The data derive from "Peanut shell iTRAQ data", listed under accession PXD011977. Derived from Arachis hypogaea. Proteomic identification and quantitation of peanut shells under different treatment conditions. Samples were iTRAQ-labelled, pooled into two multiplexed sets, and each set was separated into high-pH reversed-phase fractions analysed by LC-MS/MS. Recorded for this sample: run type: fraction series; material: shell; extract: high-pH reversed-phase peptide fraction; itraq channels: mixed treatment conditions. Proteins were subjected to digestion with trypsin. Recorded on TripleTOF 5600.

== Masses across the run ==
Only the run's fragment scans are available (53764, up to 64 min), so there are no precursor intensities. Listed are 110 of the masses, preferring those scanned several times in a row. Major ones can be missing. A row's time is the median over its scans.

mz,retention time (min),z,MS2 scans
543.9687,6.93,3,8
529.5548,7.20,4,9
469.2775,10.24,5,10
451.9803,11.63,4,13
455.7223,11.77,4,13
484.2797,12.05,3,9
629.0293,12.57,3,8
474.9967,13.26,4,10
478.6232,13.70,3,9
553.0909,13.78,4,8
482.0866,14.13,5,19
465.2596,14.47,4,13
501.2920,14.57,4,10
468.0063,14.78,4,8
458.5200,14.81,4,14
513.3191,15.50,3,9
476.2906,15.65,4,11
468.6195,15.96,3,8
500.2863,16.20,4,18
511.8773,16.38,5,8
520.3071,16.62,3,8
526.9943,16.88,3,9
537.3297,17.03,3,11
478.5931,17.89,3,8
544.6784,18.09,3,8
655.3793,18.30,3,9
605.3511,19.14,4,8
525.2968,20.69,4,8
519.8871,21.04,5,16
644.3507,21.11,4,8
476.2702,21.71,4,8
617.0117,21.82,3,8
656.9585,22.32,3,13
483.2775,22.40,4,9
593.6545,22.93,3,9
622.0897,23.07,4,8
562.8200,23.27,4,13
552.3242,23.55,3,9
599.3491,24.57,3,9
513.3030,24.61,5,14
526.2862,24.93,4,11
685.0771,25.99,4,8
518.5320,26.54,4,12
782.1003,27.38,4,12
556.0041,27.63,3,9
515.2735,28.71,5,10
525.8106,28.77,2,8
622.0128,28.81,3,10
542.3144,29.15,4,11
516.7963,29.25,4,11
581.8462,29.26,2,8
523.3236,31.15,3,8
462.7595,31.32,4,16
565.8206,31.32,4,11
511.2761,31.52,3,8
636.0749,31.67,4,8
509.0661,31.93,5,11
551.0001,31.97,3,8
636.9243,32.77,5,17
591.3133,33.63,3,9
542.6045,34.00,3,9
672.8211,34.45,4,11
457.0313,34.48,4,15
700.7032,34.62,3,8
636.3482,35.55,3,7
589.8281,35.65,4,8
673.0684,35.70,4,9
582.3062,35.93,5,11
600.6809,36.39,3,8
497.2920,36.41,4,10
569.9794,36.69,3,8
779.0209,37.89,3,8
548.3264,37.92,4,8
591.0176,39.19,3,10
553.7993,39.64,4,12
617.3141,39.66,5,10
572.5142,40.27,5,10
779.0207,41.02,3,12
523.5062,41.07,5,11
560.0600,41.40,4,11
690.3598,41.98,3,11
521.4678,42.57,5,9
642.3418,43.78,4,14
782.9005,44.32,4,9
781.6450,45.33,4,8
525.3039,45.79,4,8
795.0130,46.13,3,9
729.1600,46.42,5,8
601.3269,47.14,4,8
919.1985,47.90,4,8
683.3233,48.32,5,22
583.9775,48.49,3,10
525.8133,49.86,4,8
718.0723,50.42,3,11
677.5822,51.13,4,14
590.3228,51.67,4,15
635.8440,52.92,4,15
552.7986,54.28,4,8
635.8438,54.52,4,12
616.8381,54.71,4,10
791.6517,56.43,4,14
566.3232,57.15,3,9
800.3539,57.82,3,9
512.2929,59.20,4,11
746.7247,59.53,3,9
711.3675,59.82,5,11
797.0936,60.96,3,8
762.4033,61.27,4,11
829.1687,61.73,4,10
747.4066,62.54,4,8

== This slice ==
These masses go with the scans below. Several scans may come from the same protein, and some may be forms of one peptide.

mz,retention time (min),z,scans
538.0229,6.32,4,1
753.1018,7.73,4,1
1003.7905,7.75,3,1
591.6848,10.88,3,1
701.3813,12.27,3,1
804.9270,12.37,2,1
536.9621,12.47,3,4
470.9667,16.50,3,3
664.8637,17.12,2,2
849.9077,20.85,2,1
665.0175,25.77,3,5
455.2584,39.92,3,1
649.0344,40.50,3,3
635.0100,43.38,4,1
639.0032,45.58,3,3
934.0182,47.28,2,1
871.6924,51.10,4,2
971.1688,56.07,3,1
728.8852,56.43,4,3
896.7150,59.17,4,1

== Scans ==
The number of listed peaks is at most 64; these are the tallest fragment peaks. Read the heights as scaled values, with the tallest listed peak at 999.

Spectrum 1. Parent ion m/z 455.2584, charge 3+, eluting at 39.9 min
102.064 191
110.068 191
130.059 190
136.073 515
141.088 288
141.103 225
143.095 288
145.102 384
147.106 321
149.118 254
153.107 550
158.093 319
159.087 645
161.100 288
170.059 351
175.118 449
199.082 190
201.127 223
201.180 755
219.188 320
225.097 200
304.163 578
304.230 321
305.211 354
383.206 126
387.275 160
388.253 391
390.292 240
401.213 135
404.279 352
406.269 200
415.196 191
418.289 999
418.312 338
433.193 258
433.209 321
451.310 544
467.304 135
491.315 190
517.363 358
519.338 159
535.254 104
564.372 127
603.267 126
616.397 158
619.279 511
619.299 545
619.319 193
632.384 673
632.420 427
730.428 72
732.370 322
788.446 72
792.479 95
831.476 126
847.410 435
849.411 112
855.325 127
Assigned peaks: 175.118 y1 | 304.163 y2 | 433.209 y3 | 619.279 y4 | 732.370 y5 | 847.410 y6 | 418.289 b1 | 517.363 b2 | 632.384 b3 | 158.093 y1-NH3 | 415.196 y3-H2O | 305.211 intact tag
Top candidate: (itraq8)-LVDIWEER, probability 99%

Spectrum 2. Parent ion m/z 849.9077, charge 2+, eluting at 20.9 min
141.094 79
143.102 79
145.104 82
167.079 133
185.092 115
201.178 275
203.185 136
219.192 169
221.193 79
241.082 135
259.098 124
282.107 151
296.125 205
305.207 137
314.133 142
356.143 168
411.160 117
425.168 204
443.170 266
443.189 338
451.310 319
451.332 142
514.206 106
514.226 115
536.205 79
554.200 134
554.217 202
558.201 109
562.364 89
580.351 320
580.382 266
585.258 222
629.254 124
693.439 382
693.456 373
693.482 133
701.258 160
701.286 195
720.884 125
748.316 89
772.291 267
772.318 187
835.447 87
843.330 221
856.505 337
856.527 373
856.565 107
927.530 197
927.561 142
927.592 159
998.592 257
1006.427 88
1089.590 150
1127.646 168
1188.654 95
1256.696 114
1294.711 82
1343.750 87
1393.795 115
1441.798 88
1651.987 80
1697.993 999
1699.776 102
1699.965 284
Assigned peaks: 451.310 y1 | 580.351 y2 | 693.439 y3 | 856.505 y4 | 927.530 y5 | 998.592 y6 | 1127.646 y7 | 720.884 y10++ | 356.143 b3 | 443.170 b4 | 701.258 b6 | 772.291 b7 | 843.330 b8 | 241.082 b2-H2O | 425.168 b4-H2O | 554.217 b5-H2O | 314.133 internal PSE
Top candidate: (ac)-TDPSEEAAYIEK(itraq8), probability 99%

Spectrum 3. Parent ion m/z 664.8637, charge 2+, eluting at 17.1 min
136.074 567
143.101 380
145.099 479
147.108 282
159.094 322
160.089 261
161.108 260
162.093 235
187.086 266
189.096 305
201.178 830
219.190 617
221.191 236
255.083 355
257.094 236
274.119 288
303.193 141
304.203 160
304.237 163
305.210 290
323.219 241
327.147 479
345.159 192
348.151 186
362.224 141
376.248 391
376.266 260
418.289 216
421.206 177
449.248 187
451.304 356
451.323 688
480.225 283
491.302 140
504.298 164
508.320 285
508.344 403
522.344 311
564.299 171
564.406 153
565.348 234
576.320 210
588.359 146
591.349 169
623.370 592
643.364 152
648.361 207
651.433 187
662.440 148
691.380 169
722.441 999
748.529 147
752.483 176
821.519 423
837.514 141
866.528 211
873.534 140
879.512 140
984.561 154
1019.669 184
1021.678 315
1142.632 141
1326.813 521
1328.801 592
Assigned peaks: 451.323 y1 | 508.344 y2 | 623.370 y3 | 722.441 y4 | 821.519 y5 | 984.561 y6 | 1142.632 y8 | 274.119 b2 | 345.159 b3 | 327.147 b3-H2O | 136.074 imm(Y) | 159.094 imm(W)
Top candidate: WSAYVVDGK(itraq8), probability 99%

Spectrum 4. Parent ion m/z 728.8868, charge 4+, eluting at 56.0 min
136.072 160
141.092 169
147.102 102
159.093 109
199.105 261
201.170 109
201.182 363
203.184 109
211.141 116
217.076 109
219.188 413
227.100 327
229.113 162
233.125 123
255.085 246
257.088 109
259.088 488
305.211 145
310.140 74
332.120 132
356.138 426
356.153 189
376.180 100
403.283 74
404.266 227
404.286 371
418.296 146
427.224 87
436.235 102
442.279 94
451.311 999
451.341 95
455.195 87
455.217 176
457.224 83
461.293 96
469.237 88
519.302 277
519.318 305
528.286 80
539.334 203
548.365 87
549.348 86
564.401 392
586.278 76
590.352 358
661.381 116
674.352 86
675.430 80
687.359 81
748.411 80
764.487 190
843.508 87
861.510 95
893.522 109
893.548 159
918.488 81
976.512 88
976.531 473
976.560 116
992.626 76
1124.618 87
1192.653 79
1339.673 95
Assigned peaks: 451.311 y1 | 564.401 y2 | 764.487 y4 | 893.522 y5 | 404.286 b1 | 519.302 b2 | 590.352 b3 | 661.381 b4 | 748.411 b5 | 861.510 b6 | 976.531 b7 | 1339.673 b10 | 675.430 y3-H2O | 455.217 internal PEEV | 305.211 intact tag
Top candidate: (itraq8)-VN(deam)AASLDFSEILPEEVEAELK(itraq8), probability 98%

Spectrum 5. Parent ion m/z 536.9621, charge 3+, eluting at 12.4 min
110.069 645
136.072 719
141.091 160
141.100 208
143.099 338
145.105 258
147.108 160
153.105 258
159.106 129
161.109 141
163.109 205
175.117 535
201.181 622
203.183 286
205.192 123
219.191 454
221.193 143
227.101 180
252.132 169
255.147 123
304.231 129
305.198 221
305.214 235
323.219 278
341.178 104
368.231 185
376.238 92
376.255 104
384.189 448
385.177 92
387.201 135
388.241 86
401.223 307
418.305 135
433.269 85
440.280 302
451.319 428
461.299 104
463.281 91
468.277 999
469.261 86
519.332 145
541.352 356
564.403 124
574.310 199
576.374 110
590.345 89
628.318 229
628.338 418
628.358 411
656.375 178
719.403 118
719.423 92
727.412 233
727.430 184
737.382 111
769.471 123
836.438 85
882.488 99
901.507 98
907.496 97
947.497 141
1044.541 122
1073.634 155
Assigned peaks: 175.117 y1 | 628.338 y6 | 727.412 y7 | 947.497 y9 | 1044.541 y10 | 468.277 b1 | 719.403 b4 | 384.189 y3-NH3 | 440.280 a1 | 252.132 internal PPG | 305.214 intact tag
Top candidate: (itraq8)-YPPGYVGAVPER, probability 99%

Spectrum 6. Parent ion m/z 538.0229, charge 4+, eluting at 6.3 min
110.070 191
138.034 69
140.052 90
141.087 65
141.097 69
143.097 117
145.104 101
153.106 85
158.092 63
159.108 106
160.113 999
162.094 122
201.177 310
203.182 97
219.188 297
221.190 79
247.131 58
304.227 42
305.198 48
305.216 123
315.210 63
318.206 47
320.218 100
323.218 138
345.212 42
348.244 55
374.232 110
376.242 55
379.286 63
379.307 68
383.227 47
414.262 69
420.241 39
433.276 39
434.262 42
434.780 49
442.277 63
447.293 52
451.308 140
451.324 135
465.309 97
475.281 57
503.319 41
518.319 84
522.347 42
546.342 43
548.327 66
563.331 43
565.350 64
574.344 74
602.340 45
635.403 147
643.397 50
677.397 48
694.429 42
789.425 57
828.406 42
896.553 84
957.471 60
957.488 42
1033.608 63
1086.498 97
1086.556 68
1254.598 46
Assigned peaks: 451.324 y1 | 635.403 y3 | 318.206 y3++ | 442.277 b1 | 828.406 b4 | 957.471 b5 | 1086.498 b6 | 1254.598 b8 | 110.070 imm(H) | 305.216 intact tag
Top candidate: (itraq8)-HEEQEEPAEMPSK(itraq8), probability 90%

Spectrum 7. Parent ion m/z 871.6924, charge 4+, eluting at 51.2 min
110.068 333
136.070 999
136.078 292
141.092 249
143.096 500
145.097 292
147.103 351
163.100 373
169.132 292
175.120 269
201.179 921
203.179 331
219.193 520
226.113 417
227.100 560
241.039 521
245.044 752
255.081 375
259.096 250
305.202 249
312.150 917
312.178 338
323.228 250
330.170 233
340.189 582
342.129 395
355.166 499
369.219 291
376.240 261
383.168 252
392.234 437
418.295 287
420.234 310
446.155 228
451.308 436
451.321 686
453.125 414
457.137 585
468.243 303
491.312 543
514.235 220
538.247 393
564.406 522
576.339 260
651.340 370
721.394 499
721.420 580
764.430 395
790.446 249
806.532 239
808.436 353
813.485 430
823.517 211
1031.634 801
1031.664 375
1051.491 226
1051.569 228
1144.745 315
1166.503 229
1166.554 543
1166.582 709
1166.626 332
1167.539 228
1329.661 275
Assigned peaks: 451.321 y1 | 564.406 y2 | 806.532 y4 | 1031.634 y6 | 1144.745 y7 | 491.312 b2 | 721.394 b4 | 808.436 b5 | 1166.554 b8 | 1329.661 y21-H2O++ | 136.078 imm(Y)
Top candidate: (itraq8)-SVTESQDDYASAMPVDPEILPQELLK(itraq8), probability 90%

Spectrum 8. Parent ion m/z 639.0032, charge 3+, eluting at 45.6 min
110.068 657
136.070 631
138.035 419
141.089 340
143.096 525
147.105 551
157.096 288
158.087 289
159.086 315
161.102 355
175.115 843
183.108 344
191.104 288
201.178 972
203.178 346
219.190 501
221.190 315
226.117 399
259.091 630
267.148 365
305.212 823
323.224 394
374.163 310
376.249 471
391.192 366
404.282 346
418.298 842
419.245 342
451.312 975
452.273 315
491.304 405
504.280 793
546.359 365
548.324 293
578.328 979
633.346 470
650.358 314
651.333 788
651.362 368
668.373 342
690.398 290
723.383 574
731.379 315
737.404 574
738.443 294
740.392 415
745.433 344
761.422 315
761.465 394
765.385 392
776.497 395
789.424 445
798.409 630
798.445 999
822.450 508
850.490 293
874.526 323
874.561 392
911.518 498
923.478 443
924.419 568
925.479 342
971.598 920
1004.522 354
Assigned peaks: 391.192 y3 | 504.280 y4 | 651.333 y5 | 798.409 y6 | 578.328 b2 | 789.424 b4 | 1004.522 b6 | 374.163 y3-NH3 | 633.346 y5-H2O | 761.422 a4 | 305.212 intact tag
Top candidate: (itraq8)-WSPNSQLFFITDR, probability 99%

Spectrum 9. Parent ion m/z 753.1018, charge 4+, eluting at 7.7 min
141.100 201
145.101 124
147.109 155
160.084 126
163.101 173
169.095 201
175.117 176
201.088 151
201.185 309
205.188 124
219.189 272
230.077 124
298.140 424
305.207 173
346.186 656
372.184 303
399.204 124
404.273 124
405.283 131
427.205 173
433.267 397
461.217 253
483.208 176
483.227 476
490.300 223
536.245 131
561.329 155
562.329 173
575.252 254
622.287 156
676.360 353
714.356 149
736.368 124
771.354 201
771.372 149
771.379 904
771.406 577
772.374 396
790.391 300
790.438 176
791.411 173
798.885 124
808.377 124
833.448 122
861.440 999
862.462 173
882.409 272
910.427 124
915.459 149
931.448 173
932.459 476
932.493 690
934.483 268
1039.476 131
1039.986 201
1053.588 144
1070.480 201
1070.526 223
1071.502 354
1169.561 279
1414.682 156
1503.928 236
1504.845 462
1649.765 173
Assigned peaks: 175.117 y1 | 346.186 y3 | 461.217 y4 | 575.252 y5 | 771.372 y7 | 1070.480 y10 | 1169.561 y11 | 1039.476 y20++ | 433.267 b1 | 490.300 b2 | 561.329 b3 | 676.360 b4 | 790.391 b5 | 861.440 b6 | 932.459 b7 | 1414.682 b12 | 882.409 y8-NH3 | 772.374 b5-H2O | 915.459 b7-NH3 | 405.283 a1 | 298.140 internal PAE | 1039.986 y20++ isotope
Top candidate: (itraq8)-QGADNAAPAEGQPEAEVGNQPVNDGNR, probability 99%

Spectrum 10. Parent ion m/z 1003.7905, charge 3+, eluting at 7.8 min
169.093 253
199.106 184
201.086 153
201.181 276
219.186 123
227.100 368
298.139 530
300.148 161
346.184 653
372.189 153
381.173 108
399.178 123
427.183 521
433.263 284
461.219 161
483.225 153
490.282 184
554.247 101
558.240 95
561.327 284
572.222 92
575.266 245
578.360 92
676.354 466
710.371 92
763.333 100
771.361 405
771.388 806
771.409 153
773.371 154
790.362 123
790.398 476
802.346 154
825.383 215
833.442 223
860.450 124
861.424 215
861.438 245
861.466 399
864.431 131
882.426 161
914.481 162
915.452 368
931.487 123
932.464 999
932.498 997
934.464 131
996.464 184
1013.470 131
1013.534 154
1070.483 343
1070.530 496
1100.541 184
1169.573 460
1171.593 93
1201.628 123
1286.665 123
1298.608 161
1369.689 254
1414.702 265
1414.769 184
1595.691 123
Same neutral mass as scan 9, at another charge and at about the same time. Shared peaks include that scan's b6, b7, b12, y3, y4, y7, y10 and y11.
Assigned peaks: 346.184 y3 | 461.219 y4 | 771.388 y7 | 1013.470 y9 | 1070.483 y10 | 1169.573 y11 | 1298.608 y12 | 433.263 b1 | 561.327 b3 | 676.354 b4 | 790.398 b5 | 861.438 b6 | 932.464 b7 | 1414.702 b12 | 996.464 y9-NH3 | 773.371 b5-NH3 | 914.481 b7-H2O | 915.452 b7-NH3 | 833.442 a6 | 201.086 internal AE | 298.139 internal PAE | 427.183 internal PEAE
Top candidate: (itraq8)-QGADNAAPAEGQPEAEVGNQPVNDGNR, probability 99%

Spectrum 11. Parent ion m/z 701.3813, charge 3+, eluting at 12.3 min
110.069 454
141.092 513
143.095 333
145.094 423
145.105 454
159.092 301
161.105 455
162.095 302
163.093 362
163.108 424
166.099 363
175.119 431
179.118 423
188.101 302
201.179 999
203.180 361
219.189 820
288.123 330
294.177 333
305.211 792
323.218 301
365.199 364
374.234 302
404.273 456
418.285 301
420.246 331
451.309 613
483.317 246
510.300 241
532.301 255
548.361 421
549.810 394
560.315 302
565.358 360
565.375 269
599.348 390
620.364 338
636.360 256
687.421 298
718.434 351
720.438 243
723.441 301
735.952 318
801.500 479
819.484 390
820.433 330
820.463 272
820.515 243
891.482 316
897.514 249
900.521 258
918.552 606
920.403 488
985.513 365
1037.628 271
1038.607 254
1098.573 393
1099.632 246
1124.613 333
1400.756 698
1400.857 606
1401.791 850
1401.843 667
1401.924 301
Assigned peaks: 451.309 y1 | 565.358 y2 | 723.441 y4 | 404.273 b1 | 718.434 b4 | 819.484 b5 | 918.552 b6 | 305.211 intact tag
Top candidate: (itraq8)-VLSNTVTADSSSANK(itraq8), probability 90%

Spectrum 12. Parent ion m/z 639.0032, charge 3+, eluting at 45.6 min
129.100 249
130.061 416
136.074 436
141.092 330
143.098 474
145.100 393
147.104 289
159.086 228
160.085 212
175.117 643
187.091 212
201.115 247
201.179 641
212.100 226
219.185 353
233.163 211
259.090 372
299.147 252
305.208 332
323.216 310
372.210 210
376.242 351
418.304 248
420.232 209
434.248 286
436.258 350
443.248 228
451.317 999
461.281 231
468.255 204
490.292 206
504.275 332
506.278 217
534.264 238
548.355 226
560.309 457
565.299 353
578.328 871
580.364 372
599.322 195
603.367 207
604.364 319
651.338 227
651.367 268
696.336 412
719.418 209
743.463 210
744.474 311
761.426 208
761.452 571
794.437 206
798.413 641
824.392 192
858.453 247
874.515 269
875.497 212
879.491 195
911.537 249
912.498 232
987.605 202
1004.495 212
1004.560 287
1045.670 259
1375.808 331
Same precursor as scan 8 and at about the same time. Shared peaks include scan 8's b2, y4, y5 and y6.
Assigned peaks: 175.117 y1 | 504.275 y4 | 651.338 y5 | 798.413 y6 | 578.328 b2 | 1004.495 b6 | 187.091 y3-H2O++ | 560.309 b2-H2O | 858.453 b5-H2O | 305.208 intact tag
Top candidate: (itraq8)-WSPNSQLFFITDR, probability 99%

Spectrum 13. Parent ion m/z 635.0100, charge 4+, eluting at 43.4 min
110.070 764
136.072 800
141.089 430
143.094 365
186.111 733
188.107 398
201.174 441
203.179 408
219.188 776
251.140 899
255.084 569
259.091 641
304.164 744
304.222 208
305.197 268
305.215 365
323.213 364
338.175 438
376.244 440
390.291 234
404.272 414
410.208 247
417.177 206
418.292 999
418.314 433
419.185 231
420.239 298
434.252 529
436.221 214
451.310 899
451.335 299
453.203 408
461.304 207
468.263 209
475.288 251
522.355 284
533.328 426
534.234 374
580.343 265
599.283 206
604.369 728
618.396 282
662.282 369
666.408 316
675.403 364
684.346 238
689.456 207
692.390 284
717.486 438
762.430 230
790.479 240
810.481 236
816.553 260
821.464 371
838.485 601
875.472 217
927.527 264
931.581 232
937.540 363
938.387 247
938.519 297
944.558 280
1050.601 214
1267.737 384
Assigned peaks: no assignments
Top candidate: unidentified

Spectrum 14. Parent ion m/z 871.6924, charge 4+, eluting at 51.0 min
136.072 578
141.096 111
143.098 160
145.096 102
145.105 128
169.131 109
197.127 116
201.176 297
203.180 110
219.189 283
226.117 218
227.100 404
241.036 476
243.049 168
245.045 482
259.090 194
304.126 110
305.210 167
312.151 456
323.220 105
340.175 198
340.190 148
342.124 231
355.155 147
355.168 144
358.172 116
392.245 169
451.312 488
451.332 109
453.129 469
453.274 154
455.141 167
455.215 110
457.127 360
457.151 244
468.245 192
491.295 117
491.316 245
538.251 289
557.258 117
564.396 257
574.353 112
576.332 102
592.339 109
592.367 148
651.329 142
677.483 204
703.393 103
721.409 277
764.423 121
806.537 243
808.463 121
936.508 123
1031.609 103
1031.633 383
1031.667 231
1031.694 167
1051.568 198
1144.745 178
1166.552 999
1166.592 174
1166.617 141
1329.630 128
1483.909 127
Same precursor as scan 7 and at about the same time. Shared peaks include scan 7's b2, b4, b8, y1, y2, y4, y6 and y7.
Assigned peaks: 451.312 y1 | 564.396 y2 | 677.483 y3 | 806.537 y4 | 1031.633 y6 | 1144.745 y7 | 1483.909 y10 | 392.245 b1 | 491.316 b2 | 592.367 b3 | 721.409 b4 | 936.508 b6 | 1166.552 b8 | 1329.630 b9 | 574.353 b3-H2O | 703.393 b4-H2O | 340.190 internal PEI | 453.274 internal PEIL | 455.215 internal DPEI | 468.245 internal LPQE | 538.251 internal PVDPE
Top candidate: (itraq8)-SVTESQDDYASAMPVDPEILPQELLK(itraq8), probability 99%

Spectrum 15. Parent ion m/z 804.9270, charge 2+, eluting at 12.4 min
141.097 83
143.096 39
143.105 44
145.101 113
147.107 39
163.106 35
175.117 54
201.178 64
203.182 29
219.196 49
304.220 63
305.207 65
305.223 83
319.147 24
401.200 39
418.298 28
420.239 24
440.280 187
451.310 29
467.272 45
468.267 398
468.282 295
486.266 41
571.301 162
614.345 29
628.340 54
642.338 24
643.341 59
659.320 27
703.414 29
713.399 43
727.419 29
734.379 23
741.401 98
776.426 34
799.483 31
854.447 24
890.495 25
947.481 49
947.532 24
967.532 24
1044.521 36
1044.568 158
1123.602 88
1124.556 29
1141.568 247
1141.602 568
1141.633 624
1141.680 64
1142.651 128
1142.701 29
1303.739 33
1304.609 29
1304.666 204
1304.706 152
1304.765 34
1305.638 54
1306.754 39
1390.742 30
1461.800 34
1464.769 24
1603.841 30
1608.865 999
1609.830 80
The same neutral mass as scan 5, in a different charge state and at about the same time. Recurring here: that scan's b1, y1, y6, y7 and y9.
Assigned peaks: 175.117 y1 | 628.340 y6 | 727.419 y7 | 947.481 y9 | 1044.568 y10 | 1141.602 y11 | 571.301 y11++ | 468.282 b1 | 1123.602 y11-H2O | 1124.556 y11-NH3 | 440.280 a1 | 1608.865 precursor
Top candidate: (itraq8)-YPPGYVGAVPER, probability 98%

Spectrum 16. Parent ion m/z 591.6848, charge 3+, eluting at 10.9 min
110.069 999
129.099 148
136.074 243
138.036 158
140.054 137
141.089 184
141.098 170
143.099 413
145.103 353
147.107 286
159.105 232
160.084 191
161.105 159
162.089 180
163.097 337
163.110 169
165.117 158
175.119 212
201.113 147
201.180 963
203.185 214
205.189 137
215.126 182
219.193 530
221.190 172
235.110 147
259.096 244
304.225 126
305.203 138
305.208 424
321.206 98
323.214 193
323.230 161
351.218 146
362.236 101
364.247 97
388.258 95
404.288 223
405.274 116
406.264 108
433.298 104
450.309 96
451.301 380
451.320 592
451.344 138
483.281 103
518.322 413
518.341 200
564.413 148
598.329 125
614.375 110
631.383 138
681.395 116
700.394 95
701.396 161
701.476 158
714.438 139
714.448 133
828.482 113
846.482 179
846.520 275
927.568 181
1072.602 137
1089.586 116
Assigned peaks: 451.320 y1 | 564.413 y2 | 701.476 y3 | 927.568 y5 | 404.288 b1 | 518.322 b2 | 846.482 b5 | 1072.602 b7 | 614.375 b3-NH3 | 714.448 b4-H2O | 828.482 b5-H2O | 110.069 imm(H)
Top candidate: (itraq8)-VNITNPEHIK(itraq8), probability 99%

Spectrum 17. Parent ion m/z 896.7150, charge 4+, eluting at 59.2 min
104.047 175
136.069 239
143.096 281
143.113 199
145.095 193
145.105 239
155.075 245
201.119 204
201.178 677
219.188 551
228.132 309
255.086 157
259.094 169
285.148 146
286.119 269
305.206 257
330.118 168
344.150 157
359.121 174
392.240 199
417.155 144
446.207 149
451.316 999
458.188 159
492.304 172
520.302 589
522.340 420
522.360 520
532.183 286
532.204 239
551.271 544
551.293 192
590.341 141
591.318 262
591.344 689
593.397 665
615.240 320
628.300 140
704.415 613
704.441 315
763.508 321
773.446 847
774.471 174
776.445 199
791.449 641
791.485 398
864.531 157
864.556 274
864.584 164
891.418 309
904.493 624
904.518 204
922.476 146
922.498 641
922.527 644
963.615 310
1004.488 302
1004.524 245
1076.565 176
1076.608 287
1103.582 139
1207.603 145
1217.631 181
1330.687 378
Assigned peaks: 451.316 y1 | 522.360 y2 | 593.397 y3 | 763.508 y5 | 864.556 y6 | 963.615 y7 | 392.240 b1 | 520.302 b3 | 591.344 b4 | 704.415 b5 | 791.449 b6 | 922.498 b7 | 1076.565 b9 | 1207.603 b10 | 773.446 b6-H2O | 904.493 b7-H2O | 492.304 a3 | 228.132 internal LN | 359.121 internal NDE | 458.188 internal NDEV
Top candidate: (itraq8)-SGAAISMPGMMDTVLNLGLNDEVVTGLAAK(itraq8), probability 90%

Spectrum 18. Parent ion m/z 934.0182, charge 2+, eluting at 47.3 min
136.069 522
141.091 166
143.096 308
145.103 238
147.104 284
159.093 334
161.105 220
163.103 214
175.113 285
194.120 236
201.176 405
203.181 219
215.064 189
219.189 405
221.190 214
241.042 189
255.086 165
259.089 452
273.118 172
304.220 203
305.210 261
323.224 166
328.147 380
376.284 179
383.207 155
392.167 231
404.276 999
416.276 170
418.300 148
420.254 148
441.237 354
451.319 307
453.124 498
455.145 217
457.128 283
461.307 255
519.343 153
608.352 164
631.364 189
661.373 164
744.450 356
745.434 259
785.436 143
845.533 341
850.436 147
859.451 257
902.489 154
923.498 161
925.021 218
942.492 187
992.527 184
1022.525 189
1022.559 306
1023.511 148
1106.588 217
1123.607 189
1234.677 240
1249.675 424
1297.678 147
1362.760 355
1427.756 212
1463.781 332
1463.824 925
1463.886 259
Assigned peaks: 631.364 y6 | 744.450 y7 | 859.451 y8 | 1022.525 y9 | 1249.675 y11 | 1362.760 y12 | 1463.781 y13 | 404.276 b1 | 845.533 b5 | 1106.588 b7-NH3 | 376.284 a1 | 925.021 precursor-H2O++ | 273.118 internal SQG | 305.210 intact tag
Top candidate: (itraq8)-VTLNIYDLSQGLAR, probability 99%

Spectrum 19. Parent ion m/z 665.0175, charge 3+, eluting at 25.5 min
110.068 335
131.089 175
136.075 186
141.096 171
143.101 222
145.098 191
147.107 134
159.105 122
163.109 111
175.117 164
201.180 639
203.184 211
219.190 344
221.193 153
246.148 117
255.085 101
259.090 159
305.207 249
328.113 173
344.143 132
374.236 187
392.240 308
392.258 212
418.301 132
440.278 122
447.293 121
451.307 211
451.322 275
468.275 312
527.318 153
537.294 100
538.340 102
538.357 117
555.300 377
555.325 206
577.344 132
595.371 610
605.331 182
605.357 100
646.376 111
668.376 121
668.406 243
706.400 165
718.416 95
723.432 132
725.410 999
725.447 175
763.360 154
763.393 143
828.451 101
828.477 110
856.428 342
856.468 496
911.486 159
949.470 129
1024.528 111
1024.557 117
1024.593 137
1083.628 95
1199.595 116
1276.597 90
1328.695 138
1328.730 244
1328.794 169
Assigned peaks: 451.322 y1 | 538.357 y2 | 595.371 y3 | 723.432 y4 | 1024.528 y7 | 392.240 b1 | 555.300 b2 | 725.410 b4 | 856.468 b5 | 1199.595 b8 | 706.400 y4-NH3 | 537.294 b2-H2O | 527.318 a2 | 344.143 internal IDD | 136.075 imm(Y)
Top candidate: (itraq8)-SYLGMIDDAQGSK(itraq8), probability 99%

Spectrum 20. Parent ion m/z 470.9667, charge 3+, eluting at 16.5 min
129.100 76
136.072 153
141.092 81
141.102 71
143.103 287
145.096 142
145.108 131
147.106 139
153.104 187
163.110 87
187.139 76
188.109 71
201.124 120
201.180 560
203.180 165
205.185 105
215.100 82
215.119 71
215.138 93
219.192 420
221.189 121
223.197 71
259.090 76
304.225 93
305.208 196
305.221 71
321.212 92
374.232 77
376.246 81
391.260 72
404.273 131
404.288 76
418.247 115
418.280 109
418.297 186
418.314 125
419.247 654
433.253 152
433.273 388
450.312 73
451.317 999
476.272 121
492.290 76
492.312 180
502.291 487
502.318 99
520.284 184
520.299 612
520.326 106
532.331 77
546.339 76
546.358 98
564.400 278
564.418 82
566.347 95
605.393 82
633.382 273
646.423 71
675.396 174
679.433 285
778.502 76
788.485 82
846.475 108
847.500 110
Assigned peaks: 451.317 y1 | 433.273 b1 | 546.358 b2 | 675.396 b3 | 788.485 b4
Top candidate: (itraq8)-QLELAVK(itraq8) via the M+2 peak, probability 95%

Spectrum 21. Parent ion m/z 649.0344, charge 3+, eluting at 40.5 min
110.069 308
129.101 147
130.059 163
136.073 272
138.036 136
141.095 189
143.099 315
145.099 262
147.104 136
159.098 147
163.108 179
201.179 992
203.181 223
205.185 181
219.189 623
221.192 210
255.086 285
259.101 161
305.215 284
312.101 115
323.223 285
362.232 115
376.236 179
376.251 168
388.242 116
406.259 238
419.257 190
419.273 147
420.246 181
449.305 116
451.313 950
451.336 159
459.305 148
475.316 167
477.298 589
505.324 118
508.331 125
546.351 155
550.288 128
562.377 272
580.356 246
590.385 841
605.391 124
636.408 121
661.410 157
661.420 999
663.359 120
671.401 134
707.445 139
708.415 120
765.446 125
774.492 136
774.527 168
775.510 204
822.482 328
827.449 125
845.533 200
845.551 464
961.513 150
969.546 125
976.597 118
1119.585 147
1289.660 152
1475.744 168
Assigned peaks: 451.313 y1 | 580.356 y2 | 708.415 y3 | 765.446 y4 | 969.546 y6 | 406.259 b1 | 477.298 b2 | 590.385 b3 | 661.420 b4 | 774.492 b5 | 845.533 b6 | 976.597 b7 | 449.305 a2 | 562.377 a3 | 305.215 intact tag
Top candidate: (itraq8)-TAIALAMFGGQEK(itraq8), probability 99%

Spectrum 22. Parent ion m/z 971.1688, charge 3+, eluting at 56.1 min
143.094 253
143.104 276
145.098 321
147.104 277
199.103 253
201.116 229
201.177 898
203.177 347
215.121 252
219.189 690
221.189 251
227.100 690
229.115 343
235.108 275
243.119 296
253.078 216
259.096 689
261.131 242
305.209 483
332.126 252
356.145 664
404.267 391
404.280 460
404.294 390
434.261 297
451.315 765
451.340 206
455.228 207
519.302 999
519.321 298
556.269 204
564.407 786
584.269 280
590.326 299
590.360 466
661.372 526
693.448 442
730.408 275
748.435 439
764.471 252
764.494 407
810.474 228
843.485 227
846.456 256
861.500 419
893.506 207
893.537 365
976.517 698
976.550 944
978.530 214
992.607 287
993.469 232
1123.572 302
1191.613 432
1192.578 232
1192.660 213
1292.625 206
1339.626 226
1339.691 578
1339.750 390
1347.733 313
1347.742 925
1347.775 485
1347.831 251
Against scan 4, this peptide measures about 1.03 Da lighter. The peaks in common include that scan's b1, y1, y2, y4 and y5.
Assigned peaks: 451.315 y1 | 564.407 y2 | 693.448 y3 | 764.471 y4 | 893.537 y5 | 992.607 y6 | 1347.733 y9 | 404.280 b1 | 730.408 b5-NH3 | 843.485 b6-NH3 | 1191.613 b9-H2O
Top candidate: (itraq8)-VNAASLDFSEILPEEVEAELK(itraq8), probability 90%

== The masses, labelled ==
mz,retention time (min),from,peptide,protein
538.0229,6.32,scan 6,(itraq8)-HEEQEEPAEMPSK(itraq8),Nop domain-containing protein (A0A445E2V1)
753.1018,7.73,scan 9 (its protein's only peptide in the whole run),(itraq8)-QGADNAAPAEGQPEAEVGNQPVNDGNR,Transmembrane protein (A0A445DHK4) (rests on one peptide)
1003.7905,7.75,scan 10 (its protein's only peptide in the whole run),(itraq8)-QGADNAAPAEGQPEAEVGNQPVNDGNR,Transmembrane protein (A0A445DHK4) (rests on one peptide)
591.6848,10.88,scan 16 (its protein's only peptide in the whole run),(itraq8)-VNITNPEHIK(itraq8),Cytochrome P450 (A0A444ZLH3) (rests on one peptide)
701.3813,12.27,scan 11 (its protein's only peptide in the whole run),(itraq8)-VLSNTVTADSSSANK(itraq8),DUF4005 domain-containing protein (A0A445CCN8) (rests on one peptide)
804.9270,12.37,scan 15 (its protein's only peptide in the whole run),(itraq8)-YPPGYVGAVPER,Threonine dehydratase (A0A445E735) (rests on one peptide)
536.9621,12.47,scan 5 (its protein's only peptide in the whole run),(itraq8)-YPPGYVGAVPER,Threonine dehydratase (A0A445E735) (rests on one peptide)
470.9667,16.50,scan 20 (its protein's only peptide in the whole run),(itraq8)-QLELAVK(itraq8) via the M+2 peak,"a variant or close relative of Pyruvate, phosphate dikinase (A0A445AX60) (rests on one peptide)"
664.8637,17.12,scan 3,WSAYVVDGK(itraq8),Glutaredoxin-dependent peroxiredoxin (A0A444ZCL3)
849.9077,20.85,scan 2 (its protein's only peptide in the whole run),(ac)-TDPSEEAAYIEK(itraq8),Apoptosis inhibitor 5 (A0A445DQT5) (rests on one peptide)
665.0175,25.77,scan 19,(itraq8)-SYLGMIDDAQGSK(itraq8),Peptidase S9 prolyl oligopeptidase catalytic domain-containing protein (A0A445EWY5)
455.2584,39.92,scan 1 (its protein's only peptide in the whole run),(itraq8)-LVDIWEER,CID domain-containing protein (A0A444YQP1) (rests on one peptide)
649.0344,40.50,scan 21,(itraq8)-TAIALAMFGGQEK(itraq8),DNA replication licensing factor MCM2 (A0A445EM19)
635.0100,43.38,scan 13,not assigned,-
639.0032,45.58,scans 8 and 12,(itraq8)-WSPNSQLFFITDR,Peptidase S9 prolyl oligopeptidase catalytic domain-containing protein (A0A445EWY5)
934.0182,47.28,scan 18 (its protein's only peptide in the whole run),(itraq8)-VTLNIYDLSQGLAR,PPPDE domain-containing protein (A0A445BRY7) (rests on one peptide)
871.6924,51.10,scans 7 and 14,(itraq8)-SVTESQDDYASAMPVDPEILPQELLK(itraq8),DNA replication licensing factor MCM2 (A0A445EM19)
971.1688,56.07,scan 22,(itraq8)-VNAASLDFSEILPEEVEAELK(itraq8),Nop domain-containing protein (A0A445E2V1)
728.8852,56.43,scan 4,(itraq8)-VN(deam)AASLDFSEILPEEVEAELK(itraq8),Nop domain-containing protein (A0A445E2V1)
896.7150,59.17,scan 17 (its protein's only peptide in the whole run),(itraq8)-SGAAISMPGMMDTVLNLGLNDEVVTGLAAK(itraq8),"Pyruvate, phosphate dikinase (A0A445AX60) (rests on one peptide)"

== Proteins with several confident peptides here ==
- Scans 4, 6 and 22: 2 peptides of Nop domain-containing protein (Ahy_A03g016320, A0A445E2V1). These scans cover residues 213-233 and 531-543 of its 553 residues.
- Scans 7, 14 and 21: 2 peptides of DNA replication licensing factor MCM2 (Ahy_A01g001093, A0A445EM19). These scans cover residues 520-532 and 724-749 of its 936 residues.
- Scans 8, 12 and 19: 2 peptides of Peptidase S9 prolyl oligopeptidase catalytic domain-containing protein (Ahy_A01g004743, A0A445EWY5). These scans cover residues 249-261 and 322-334 of its 675 residues.
- Scans 17 and 20: 2 peptides of Pyruvate, phosphate dikinase (Ahy_B01g055796, A0A445AX60) or of its close relatives.